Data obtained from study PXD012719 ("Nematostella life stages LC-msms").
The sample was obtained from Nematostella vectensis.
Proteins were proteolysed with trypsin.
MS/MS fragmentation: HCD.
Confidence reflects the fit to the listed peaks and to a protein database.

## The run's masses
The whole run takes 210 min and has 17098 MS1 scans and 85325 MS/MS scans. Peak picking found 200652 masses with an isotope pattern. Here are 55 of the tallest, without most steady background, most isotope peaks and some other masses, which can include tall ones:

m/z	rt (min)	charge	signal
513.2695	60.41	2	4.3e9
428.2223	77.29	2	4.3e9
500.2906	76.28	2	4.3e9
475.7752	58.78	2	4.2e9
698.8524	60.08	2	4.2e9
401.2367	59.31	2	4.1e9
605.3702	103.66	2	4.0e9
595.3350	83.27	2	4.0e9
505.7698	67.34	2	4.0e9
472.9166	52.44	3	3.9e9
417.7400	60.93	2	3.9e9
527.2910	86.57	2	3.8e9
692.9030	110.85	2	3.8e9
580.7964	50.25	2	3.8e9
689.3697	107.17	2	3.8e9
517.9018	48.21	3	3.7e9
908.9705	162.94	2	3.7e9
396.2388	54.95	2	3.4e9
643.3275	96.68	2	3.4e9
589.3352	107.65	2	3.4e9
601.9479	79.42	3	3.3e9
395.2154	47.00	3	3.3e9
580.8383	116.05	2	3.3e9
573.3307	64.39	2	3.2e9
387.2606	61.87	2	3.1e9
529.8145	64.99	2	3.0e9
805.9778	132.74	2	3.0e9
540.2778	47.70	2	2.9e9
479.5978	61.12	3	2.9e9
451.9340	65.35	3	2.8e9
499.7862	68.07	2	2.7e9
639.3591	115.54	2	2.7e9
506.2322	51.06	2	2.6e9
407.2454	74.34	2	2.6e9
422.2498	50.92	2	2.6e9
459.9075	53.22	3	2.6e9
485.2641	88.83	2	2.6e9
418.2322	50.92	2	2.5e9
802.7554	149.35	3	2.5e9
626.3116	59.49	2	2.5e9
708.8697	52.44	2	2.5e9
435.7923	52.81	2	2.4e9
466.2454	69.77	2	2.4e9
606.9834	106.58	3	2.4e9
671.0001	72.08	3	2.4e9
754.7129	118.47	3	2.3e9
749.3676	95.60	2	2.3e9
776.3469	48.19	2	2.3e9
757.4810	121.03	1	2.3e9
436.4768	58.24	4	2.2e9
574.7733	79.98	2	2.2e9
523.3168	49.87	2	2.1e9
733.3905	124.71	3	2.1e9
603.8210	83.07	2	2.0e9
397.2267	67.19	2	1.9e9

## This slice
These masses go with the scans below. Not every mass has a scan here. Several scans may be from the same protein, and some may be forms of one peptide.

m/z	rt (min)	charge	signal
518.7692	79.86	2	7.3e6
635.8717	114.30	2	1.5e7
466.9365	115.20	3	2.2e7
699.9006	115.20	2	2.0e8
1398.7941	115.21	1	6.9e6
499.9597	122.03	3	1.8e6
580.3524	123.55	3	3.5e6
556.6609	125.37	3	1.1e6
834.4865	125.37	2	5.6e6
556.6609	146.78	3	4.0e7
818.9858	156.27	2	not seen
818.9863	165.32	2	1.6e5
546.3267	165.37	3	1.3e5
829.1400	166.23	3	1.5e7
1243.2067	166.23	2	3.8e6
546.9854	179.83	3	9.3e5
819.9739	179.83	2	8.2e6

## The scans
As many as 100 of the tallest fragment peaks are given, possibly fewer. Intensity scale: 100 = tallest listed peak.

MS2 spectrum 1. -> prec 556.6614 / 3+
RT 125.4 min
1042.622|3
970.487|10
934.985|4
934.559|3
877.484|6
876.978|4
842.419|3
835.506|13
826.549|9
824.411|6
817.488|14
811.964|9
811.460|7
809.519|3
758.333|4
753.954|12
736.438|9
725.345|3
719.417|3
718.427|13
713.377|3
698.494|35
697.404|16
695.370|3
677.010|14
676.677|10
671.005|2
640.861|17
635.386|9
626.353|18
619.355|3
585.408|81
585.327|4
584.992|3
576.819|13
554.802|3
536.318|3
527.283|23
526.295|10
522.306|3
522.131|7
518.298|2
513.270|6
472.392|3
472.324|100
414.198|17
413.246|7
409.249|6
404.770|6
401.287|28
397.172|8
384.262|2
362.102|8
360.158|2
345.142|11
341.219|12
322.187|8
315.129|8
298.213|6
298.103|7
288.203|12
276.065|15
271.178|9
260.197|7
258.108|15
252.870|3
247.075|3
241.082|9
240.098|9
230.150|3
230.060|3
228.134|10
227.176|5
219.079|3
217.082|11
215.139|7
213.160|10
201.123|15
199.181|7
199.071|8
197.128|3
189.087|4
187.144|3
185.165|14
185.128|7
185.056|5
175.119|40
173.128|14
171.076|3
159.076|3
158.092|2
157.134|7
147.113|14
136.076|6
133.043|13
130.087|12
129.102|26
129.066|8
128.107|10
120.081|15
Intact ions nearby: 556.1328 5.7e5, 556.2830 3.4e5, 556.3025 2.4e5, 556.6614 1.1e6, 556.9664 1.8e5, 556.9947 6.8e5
Best hit: IVQE[+57.0215]VSEQLIALLR
Conf.: strong
Could also be: [+57.0215]-IVQEVSEQLIALLR - very weak
These differ only in where the modification sits.
From: Vitellogenin (NEMVEDRAFT_v1g205229, A7S177)
Peak labels (best match):
  157.134 IA-CO internal
  158.092 y1-NH3
  175.119 y1
  185.128 IA internal
  185.165 a2
  189.087 SE-CO internal
  199.071 SE-H2O internal
  199.181 LI-CO internal
  213.160 b2
  217.082 SE internal
  227.176 LI internal
  228.134 VQ internal
  240.098 EQ-H2O internal
  258.108 EQ internal
  271.178 y2-NH3
  288.203 y2
  298.213 LIA internal
  315.129 QE[+57.0215] internal
  341.219 b3
  345.142 SEQ internal
  384.262 y3-NH3
  401.287 y3
  414.198 VQE[+57.0215] internal
  472.324 y4
  513.270 VQE[+57.0215]V internal
  527.283 b4
  585.408 y5
  626.353 b5
  695.370 b6-H2O
  698.494 y6
  713.377 b6
  809.519 y7-NH3
  824.411 b7-H2O
  826.549 y7
  842.419 b7
  970.487 b8
  1042.622 y9

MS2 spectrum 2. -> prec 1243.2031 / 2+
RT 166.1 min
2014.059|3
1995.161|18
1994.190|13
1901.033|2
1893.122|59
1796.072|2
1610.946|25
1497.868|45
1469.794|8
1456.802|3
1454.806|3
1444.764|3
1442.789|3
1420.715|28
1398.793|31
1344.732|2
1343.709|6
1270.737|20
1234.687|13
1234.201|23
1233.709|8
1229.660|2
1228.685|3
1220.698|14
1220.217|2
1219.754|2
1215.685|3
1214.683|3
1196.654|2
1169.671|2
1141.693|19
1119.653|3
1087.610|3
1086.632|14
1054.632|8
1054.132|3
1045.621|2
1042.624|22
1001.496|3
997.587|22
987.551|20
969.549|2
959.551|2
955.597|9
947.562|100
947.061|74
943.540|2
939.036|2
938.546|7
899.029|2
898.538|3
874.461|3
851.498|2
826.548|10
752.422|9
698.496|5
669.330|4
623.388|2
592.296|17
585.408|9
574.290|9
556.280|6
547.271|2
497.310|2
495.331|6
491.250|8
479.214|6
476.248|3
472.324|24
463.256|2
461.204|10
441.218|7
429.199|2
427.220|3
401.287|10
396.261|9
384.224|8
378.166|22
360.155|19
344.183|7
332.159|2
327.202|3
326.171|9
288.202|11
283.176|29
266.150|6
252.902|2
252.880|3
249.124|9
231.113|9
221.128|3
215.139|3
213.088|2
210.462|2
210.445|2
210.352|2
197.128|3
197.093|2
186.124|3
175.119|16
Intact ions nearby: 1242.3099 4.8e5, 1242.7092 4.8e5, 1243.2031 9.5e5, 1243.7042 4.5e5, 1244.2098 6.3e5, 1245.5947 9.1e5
Relative to scan 1, this peptide measures about 817.43 Da heavier. Recurring here: scan 1's y1, y2, y3, y4, y5, y6, y7 and y9.
Best hit: FTEITPK[+58.0055]IVQEVSEQLIALLR
Conf.: moderate
From: Vitellogenin (NEMVEDRAFT_v1g205229, A7S177), if the peptide is right
Peak labels:
  175.119 y1
  197.128 IT-H2O internal
  215.139 IT internal
  221.128 a2
  231.113 b2-H2O
  249.124 b2
  288.202 y2
  326.171 TEI-H2O internal
  344.183 TEI internal
  360.155 b3-H2O
  378.166 b3
  401.287 y3
  463.256 a4
  472.324 y4
  491.250 b4
  574.290 b5-H2O
  585.408 y5
  592.296 b5
  698.496 y6
  826.548 y7
  899.029 y15 2+
  938.546 y16-H2O 2+
  939.036 y16-NH3 2+
  947.562 y16 2+
  955.597 y8
  1042.624 y9
  1045.621 y18-H2O 2+
  1054.632 y18 2+
  1087.610 b9
  1141.693 y10
  1169.671 y20 2+
  1234.201 parent-H2O 2+
  1234.687 parent-NH3 2+
  1270.737 y11
  1398.793 y12
  1497.868 y13
  1610.946 y14
  1995.161 y17
  2014.059 b17

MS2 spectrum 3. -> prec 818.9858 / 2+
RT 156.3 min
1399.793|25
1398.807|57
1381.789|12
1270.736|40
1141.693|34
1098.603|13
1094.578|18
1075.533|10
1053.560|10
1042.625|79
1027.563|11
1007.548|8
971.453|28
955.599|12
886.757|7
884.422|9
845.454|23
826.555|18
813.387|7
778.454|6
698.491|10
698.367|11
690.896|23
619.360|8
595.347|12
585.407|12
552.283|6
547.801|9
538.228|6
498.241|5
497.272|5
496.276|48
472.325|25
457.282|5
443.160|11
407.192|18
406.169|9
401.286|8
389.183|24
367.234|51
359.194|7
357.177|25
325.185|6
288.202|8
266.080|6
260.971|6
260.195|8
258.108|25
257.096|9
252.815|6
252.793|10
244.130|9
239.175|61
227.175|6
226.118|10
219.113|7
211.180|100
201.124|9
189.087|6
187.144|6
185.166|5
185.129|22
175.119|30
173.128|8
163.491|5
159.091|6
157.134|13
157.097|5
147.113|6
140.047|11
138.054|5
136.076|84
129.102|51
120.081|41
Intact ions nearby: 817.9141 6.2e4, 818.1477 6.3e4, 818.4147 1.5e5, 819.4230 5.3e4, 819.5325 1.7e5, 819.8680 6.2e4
Relative to scan 1, this peptide measures about 31.01 Da lighter. Shared peaks include that scan's y1, y2, y3, y4, y5, y6, y7 and y9. Shifted by that mass: scan 1's b4 to 496.276, b5 to 595.347.
Best hit: [+26.0157]-IVQEVSEQLIALLR
Conf.: strong
From: Vitellogenin (NEMVEDRAFT_v1g205229, A7S177)
Peak labels:
  157.134 IA-CO internal
  175.119 y1
  185.129 IA internal
  211.180 a2
  227.175 LI internal
  239.175 b2
  258.108 QE internal
  288.202 y2
  357.177 VQE internal
  367.234 b3
  401.286 y3
  472.325 y4
  496.276 b4
  585.407 y5
  595.347 b5
  690.896 y12-H2O 2+
  698.491 y6
  826.555 y7
  955.599 y8
  1042.625 y9
  1141.693 y10
  1270.736 y11
  1398.807 y12

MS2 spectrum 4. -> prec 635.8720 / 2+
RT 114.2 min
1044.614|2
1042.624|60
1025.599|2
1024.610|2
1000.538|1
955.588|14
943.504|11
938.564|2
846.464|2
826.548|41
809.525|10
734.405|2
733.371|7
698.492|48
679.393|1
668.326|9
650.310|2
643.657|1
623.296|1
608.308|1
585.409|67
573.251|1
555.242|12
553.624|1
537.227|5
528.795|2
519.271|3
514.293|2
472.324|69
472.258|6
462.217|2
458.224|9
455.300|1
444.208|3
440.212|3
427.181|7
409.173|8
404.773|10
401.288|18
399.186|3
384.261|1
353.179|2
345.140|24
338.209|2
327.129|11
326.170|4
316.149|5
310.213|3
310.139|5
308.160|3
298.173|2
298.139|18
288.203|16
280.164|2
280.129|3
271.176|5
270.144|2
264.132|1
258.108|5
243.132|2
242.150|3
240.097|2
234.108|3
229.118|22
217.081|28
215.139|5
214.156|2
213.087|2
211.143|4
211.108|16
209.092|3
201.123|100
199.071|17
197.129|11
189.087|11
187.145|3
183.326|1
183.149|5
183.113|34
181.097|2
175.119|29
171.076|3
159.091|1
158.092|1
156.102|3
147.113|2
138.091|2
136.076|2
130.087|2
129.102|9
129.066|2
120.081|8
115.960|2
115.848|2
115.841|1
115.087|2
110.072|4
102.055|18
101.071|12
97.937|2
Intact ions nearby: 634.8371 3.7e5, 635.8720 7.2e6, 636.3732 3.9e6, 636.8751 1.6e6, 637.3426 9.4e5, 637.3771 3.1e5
Compared with scan 1, this peptide measures about 397.23 Da lighter. Shared peaks include scan 1's y1, y2, y3, y4, y5, y6, y7 and y9. Moved by the same mass: scan 1's b5 to 229.118 (b2 here), b6 to 316.149 (b3 here), b8 to 573.251 (b5 here).
Best hit: EVSEQLIALLR
Conf.: very strong
From: Vitellogenin (NEMVEDRAFT_v1g205229, A7S177)
Peak labels:
  101.071 imm(Q)
  102.055 a1
  158.092 y1-NH3
  175.119 y1
  189.087 SE-CO internal
  199.071 SE-H2O internal
  201.123 a2
  211.108 b2-H2O
  214.156 QL-CO internal
  217.081 SE internal
  229.118 b2
  240.097 EQ-H2O internal
  242.150 QL internal
  258.108 EQ internal
  271.176 y2-NH3
  288.203 y2
  298.139 b3-H2O
  316.149 b3
  327.129 SEQ-H2O internal
  345.140 SEQ internal
  384.261 y3-NH3
  401.288 y3
  427.181 b4-H2O
  444.208 VSEQ internal
  455.300 y4-NH3
  458.224 SEQL internal
  472.324 y4
  555.242 b5-H2O
  573.251 b5
  585.409 y5
  668.326 b6-H2O
  698.492 y6
  809.525 y7-NH3
  826.548 y7
  938.564 y8-NH3
  955.588 y8
  1024.610 y9-H2O
  1025.599 y9-NH3
  1042.624 y9

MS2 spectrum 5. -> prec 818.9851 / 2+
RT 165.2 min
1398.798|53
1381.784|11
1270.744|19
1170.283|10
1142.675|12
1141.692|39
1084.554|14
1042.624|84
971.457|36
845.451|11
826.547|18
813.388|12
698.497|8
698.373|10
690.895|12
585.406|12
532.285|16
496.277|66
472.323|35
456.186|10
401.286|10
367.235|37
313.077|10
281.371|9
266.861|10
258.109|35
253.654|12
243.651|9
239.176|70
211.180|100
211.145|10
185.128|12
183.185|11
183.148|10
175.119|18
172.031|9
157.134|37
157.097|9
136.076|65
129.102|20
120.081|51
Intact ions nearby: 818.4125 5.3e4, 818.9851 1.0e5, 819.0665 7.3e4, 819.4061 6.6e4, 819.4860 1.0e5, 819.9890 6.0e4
The same precursor as scan 3, but 9 min later. The peaks in common include that scan's y4, y5, y6, y7, y9, y10, y11 and y12.
Best hit: [+26.0157]-IVQEVSEQLIALLR
Conf.: strong
From: Vitellogenin (NEMVEDRAFT_v1g205229, A7S177)
Peak labels:
  157.134 IA-CO internal
  175.119 y1
  185.128 IA internal
  211.180 a2
  239.176 b2
  258.109 QE internal
  367.235 b3
  401.286 y3
  472.323 y4
  496.277 b4
  585.406 y5
  690.895 y12-H2O 2+
  698.497 y6
  826.547 y7
  1042.624 y9
  1141.692 y10
  1270.744 y11
  1381.784 y12-NH3
  1398.798 y12

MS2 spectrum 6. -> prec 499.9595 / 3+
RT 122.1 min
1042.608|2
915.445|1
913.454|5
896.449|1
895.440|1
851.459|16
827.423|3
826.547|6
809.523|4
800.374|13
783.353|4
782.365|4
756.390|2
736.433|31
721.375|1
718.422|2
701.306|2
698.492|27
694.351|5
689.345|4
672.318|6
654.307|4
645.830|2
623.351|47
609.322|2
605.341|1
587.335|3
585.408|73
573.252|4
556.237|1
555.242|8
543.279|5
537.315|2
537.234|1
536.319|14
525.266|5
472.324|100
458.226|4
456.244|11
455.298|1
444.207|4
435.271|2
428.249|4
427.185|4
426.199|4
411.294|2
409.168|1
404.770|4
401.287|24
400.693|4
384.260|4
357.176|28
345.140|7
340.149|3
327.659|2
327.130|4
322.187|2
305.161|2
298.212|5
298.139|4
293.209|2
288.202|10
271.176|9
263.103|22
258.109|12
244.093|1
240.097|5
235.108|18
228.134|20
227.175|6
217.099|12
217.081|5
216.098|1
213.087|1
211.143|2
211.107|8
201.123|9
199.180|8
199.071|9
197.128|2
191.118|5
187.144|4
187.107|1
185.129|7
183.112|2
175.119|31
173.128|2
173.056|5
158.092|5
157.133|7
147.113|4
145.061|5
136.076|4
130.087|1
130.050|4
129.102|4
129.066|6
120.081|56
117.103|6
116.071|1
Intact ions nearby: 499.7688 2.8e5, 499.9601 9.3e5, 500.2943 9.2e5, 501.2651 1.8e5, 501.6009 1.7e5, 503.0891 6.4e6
Relative to scan 1, this peptide measures about 170.11 Da lighter. The peaks in common include that scan's y1, y2, y3, y4, y5, y6 and y7. Moved by the same mass: that scan's b4 to 357.176 (b3 here), b5 to 456.244 (b4 here), b6 to 543.279 (b5 here), b7 to 672.318 (b6 here), b8 to 800.374 (b7 here).
Best hit: VQEVSEQLIALLR
Conf.: very strong
From: Vitellogenin (NEMVEDRAFT_v1g205229, A7S177)
Peak labels:
  157.133 IA-CO internal
  158.092 y1-NH3
  175.119 y1
  185.129 IA internal
  187.107 VS internal
  199.071 SE-H2O internal
  199.180 LI-CO internal
  211.107 b2-NH3
  217.081 SE internal
  227.175 LI internal
  228.134 b2
  240.097 QE-H2O internal
  258.109 QE internal
  271.176 y2-NH3
  288.202 y2
  293.209 y5 2+
  298.212 LIA internal
  327.130 SEQ-H2O internal
  340.149 b3-NH3
  345.140 SEQ internal
  357.176 b3
  384.260 y3-NH3
  401.287 y3
  411.294 LIAL internal
  428.249 a4
  444.207 QEVS internal
  455.298 y4-NH3
  456.244 b4
  458.226 SEQL internal
  472.324 y4
  525.266 b5-H2O
  543.279 b5
  585.408 y5
  654.307 b6-H2O
  672.318 b6
  698.492 y6
  782.365 b7-H2O
  783.353 b7-NH3
  800.374 b7
  809.523 y7-NH3
  826.547 y7
  913.454 b8

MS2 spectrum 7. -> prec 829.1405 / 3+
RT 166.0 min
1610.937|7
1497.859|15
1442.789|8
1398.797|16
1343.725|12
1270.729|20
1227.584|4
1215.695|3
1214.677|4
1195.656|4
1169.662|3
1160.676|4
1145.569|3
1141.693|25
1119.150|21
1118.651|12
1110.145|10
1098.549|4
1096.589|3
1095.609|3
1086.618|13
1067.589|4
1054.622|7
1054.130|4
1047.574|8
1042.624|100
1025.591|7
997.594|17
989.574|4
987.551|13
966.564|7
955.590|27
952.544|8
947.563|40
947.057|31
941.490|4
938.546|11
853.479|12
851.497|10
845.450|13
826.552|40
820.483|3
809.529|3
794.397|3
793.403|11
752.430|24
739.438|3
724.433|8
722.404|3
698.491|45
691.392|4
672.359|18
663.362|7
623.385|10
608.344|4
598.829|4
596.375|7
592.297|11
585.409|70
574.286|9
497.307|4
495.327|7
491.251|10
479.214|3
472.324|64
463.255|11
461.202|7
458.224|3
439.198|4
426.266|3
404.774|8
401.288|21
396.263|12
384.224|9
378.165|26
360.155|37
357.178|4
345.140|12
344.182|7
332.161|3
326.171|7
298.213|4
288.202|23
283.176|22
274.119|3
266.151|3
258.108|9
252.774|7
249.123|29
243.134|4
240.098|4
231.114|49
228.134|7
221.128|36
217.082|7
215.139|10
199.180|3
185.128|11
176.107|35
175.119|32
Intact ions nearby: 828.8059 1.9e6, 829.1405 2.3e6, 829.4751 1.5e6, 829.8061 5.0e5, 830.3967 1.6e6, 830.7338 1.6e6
Best hit: FTEITPK[+58.0055]IVQEVSEQLIALLR
Conf.: weak
From: Vitellogenin (NEMVEDRAFT_v1g205229, A7S177), if the peptide is right
Peak labels:
  175.119 y1
  185.128 IA internal
  215.139 IT internal
  217.082 SE internal
  221.128 a2
  228.134 VQ internal
  231.114 b2-H2O
  240.098 QE-H2O internal
  243.134 EI internal
  249.123 b2
  258.108 QE internal
  288.202 y2
  298.213 LIA internal
  326.171 TEI-H2O internal
  344.182 TEI internal
  345.140 SEQ internal
  357.178 VQE internal
  360.155 b3-H2O
  378.165 b3
  401.288 y3
  458.224 SEQL internal
  463.255 a4
  472.324 y4
  491.251 b4
  574.286 b5-H2O
  585.409 y5
  592.297 b5
  608.344 b10 2+
  691.392 y12-NH3 2+
  698.491 y6
  809.529 y7-NH3
  826.552 y7
  938.546 y16-H2O 2+
  947.563 y16 2+
  955.590 y8
  989.574 y17-NH3 2+
  1025.591 y9-NH3
  1042.624 y9
  1054.622 y18 2+
  1110.145 y19-H2O 2+
  1119.150 y19 2+
  1141.693 y10
  1160.676 y20-H2O 2+
  1169.662 y20 2+
  1270.729 y11
  1398.797 y12
  1497.859 y13
  1610.937 y14

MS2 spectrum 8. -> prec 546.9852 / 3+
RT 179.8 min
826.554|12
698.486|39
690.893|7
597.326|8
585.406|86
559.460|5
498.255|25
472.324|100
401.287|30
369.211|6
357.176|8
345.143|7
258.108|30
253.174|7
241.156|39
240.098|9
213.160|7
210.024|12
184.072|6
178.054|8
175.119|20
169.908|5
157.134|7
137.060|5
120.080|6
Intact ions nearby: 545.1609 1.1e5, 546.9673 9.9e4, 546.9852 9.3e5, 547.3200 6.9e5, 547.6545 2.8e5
Compared with scan 1, this peptide measures about 29.03 Da lighter. Recurring here: scan 1's y1, y3, y4, y5, y6 and y7. Moved by the same mass: scan 1's b4 to 498.255, b5 to 597.326.
Best hit: [+27.9949]-IVQEVSEQLIALLR
Conf.: strong
From: Vitellogenin (NEMVEDRAFT_v1g205229, A7S177)
Peak labels:
  175.119 y1
  213.160 a2
  240.098 QE-H2O internal
  241.156 b2
  258.108 QE internal
  345.143 SEQ internal
  357.176 VQE internal
  369.211 b3
  401.287 y3
  472.324 y4
  498.255 b4
  585.406 y5
  597.326 b5
  690.893 y12-H2O 2+
  698.486 y6
  826.554 y7

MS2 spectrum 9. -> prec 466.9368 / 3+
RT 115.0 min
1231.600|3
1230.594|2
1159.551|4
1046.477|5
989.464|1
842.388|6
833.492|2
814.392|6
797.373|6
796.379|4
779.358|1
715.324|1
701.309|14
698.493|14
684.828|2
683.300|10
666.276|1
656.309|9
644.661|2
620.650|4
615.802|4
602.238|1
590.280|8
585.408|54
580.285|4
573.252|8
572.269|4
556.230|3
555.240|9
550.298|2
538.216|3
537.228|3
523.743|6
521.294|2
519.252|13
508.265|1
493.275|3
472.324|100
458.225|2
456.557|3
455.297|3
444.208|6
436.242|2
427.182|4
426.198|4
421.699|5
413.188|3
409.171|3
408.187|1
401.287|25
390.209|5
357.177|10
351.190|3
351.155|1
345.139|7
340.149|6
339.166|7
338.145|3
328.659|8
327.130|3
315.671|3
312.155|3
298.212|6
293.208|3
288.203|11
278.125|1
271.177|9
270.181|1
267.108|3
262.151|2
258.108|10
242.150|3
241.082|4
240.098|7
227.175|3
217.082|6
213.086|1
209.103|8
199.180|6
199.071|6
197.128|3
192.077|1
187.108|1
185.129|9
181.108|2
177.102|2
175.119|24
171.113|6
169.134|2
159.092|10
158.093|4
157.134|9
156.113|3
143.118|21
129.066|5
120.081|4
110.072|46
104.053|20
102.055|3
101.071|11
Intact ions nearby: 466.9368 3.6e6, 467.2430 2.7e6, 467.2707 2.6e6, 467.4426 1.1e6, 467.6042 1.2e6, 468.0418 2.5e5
Relative to scan 6, the neutral mass is about 99.07 Da lighter. Recurring here: that scan's y1, y2, y3, y4, y5, y5 2+ and y6. Shifted by that mass: that scan's b3 to 258.108 (b2 here), b4 to 357.177 (b3 here), b5 to 444.208 (b4 here), b6 to 573.252 (b5 here), b7 to 701.309 (b6 here).
Best hit: QEVSEQLIALLR
Conf.: very strong
From: Vitellogenin (NEMVEDRAFT_v1g205229, A7S177)
Peak labels:
  101.071 a1
  102.055 imm(E)
  157.134 IA-CO internal
  158.093 y1-NH3
  175.119 y1
  185.129 IA internal
  187.108 VS internal
  199.071 SE-H2O internal
  199.180 LI-CO internal
  217.082 SE internal
  227.175 LI internal
  240.098 b2-H2O
  241.082 b2-NH3
  242.150 QL internal
  258.108 b2
  271.177 y2-NH3
  288.203 y2
  293.208 y5 2+
  298.212 LIA internal
  327.130 SEQ-H2O internal
  339.166 b3-H2O
  340.149 b3-NH3
  345.139 SEQ internal
  357.177 b3
  401.287 y3
  426.198 b4-H2O
  427.182 b4-NH3
  444.208 b4
  455.297 y4-NH3
  458.225 SEQL internal
  472.324 y4
  555.240 b5-H2O
  556.230 b5-NH3
  573.252 b5
  585.408 y5
  683.300 b6-H2O
  698.493 y6
  701.309 b6
  796.379 b7-H2O
  797.373 b7-NH3
  814.392 b7

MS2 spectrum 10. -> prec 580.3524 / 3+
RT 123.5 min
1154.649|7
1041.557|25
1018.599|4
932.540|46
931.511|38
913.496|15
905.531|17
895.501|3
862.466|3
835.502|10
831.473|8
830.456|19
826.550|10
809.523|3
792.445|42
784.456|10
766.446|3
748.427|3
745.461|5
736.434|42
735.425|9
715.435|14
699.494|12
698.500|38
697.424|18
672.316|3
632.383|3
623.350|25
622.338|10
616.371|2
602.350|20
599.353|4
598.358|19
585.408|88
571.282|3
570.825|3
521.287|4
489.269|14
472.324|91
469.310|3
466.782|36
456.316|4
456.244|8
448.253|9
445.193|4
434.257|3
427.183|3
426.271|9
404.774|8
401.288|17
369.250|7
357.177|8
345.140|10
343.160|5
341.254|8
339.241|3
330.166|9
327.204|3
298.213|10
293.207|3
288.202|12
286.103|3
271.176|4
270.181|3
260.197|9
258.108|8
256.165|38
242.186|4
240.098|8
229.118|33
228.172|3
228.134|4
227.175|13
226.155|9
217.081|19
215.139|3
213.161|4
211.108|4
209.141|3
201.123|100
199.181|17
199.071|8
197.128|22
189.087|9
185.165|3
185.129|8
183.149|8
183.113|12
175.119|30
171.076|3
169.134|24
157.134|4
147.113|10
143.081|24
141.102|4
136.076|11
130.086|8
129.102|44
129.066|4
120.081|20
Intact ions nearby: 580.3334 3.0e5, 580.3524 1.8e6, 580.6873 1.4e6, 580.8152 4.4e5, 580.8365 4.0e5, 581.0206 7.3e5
Compared with scan 1, the neutral mass is about 71.07 Da heavier. Recurring here: that scan's y1, y2, y3, y4, y5, y6 and y7. Moved by the same mass: scan 1's b4 to 598.358 (b5 here), b5 to 697.424 (b6 here), b6 to 784.456 (b7 here), b7 to 913.496 (b8 here), b8 to 1041.557 (b9 here).
Best hit: KIVQEVSEQLIALLR
Conf.: very strong
From: Vitellogenin (NEMVEDRAFT_v1g205229, A7S177)
Peak labels:
  175.119 y1
  226.155 b4-H2O 2+
  242.186 b2
  271.176 y2-NH3
  288.202 y2
  293.207 y5 2+
  298.213 LIA internal
  341.254 b3
  345.140 SEQ internal
  357.177 VQE internal
  401.288 y3
  426.271 QLIA internal
  445.193 EVSE internal
  448.253 b8-H2O 2+
  456.244 VQEV internal
  469.310 b4
  472.324 y4
  521.287 b9 2+
  585.408 y5
  598.358 b5
  697.424 b6
  698.500 y6
  766.446 b7-H2O
  784.456 b7
  809.523 y7-NH3
  826.550 y7
  913.496 b8
  1041.557 b9
  1154.649 b10

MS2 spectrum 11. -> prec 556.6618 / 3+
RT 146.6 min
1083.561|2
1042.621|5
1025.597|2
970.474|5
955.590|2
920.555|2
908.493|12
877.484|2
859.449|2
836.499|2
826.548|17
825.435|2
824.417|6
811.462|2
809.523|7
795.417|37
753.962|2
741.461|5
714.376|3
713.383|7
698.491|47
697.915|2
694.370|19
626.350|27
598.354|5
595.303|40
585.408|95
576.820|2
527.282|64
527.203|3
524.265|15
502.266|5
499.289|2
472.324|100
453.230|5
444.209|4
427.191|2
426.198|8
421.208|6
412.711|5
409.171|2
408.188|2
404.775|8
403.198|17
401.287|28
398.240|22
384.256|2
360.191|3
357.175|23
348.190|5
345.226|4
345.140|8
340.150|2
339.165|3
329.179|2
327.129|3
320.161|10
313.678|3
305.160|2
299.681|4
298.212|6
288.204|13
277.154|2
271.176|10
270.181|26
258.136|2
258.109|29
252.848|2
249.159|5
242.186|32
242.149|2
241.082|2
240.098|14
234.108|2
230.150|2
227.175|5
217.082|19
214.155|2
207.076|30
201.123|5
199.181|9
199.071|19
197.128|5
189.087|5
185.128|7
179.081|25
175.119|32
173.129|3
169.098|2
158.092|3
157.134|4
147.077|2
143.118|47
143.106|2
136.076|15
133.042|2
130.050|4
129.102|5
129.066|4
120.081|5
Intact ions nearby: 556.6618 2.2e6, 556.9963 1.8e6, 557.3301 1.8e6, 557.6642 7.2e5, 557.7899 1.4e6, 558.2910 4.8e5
The same precursor as scan 1, but 21 min later. A modification may sit on another residue here, which would move the fragments between the two sites. The peaks in common include that scan's y1, y2, y3, y4, y5, y6, y7 and y9.
Best hit: [+57.0215]-IVQEVSEQLIALLR
Conf.: moderate
From: Vitellogenin (NEMVEDRAFT_v1g205229, A7S177), if the peptide is right
Peak labels:
  143.118 a1
  157.134 IA-CO internal
  158.092 y1-NH3
  175.119 y1
  185.128 IA internal
  189.087 SE-CO internal
  199.071 SE-H2O internal
  199.181 LI-CO internal
  214.155 QL-CO internal
  217.082 SE internal
  227.175 LI internal
  240.098 QE-H2O internal
  242.149 QL internal
  242.186 a2
  258.109 QE internal
  270.181 b2
  271.176 y2-NH3
  288.204 y2
  298.212 LIA internal
  327.129 SEQ-H2O internal
  339.165 VQE-H2O internal
  345.140 SEQ internal
  357.175 VQE internal
  384.256 y3-NH3
  398.240 b3
  401.287 y3
  444.209 QEVS internal
  472.324 y4
  499.289 a4
  527.282 b4
  585.408 y5
  598.354 a5
  626.350 b5
  698.491 y6
  713.383 b6
  809.523 y7-NH3
  824.417 b7-H2O
  826.548 y7
  955.590 y8
  970.474 b8
  1025.597 y9-NH3
  1042.621 y9
  1083.561 b9

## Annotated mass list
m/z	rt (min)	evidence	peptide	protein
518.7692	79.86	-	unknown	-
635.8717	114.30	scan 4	EVSEQLIALLR	Vitellogenin (A7S177)
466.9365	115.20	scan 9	QEVSEQLIALLR	Vitellogenin (A7S177)
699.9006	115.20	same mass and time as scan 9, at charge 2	QEVSEQLIALLR	Vitellogenin (A7S177)
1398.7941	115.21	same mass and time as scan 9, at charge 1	QEVSEQLIALLR	Vitellogenin (A7S177)
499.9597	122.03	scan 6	VQEVSEQLIALLR	Vitellogenin (A7S177)
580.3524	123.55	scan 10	KIVQEVSEQLIALLR	Vitellogenin (A7S177)
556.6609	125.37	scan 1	IVQE[+57.0215]VSEQLIALLR (site uncertain)	Vitellogenin (A7S177)
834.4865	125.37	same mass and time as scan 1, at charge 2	IVQE[+57.0215]VSEQLIALLR (site uncertain)	Vitellogenin (A7S177)
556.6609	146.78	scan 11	[+57.0215]-IVQEVSEQLIALLR (uncertain)	Vitellogenin (A7S177), if the peptide is right
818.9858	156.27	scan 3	[+26.0157]-IVQEVSEQLIALLR	Vitellogenin (A7S177)
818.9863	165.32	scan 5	[+26.0157]-IVQEVSEQLIALLR	Vitellogenin (A7S177)
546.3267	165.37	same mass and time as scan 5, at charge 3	[+26.0157]-IVQEVSEQLIALLR	Vitellogenin (A7S177)
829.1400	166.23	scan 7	FTEITPK[+58.0055]IVQEVSEQLIALLR (only a guess)	Vitellogenin (A7S177), if the peptide is right
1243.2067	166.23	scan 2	FTEITPK[+58.0055]IVQEVSEQLIALLR (uncertain)	Vitellogenin (A7S177), if the peptide is right
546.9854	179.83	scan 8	[+27.9949]-IVQEVSEQLIALLR	Vitellogenin (A7S177)
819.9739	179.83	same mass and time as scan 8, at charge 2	[+27.9949]-IVQEVSEQLIALLR	Vitellogenin (A7S177)

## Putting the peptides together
- Scans 1, 3, 4, 5, 6, 8, 9 and 10: 5 peptides of Vitellogenin (NEMVEDRAFT_v1g205229, A7S177). These scans cover residues 858-872 of its 1488 residues. Scans 2, 7 and 11 may belong here too.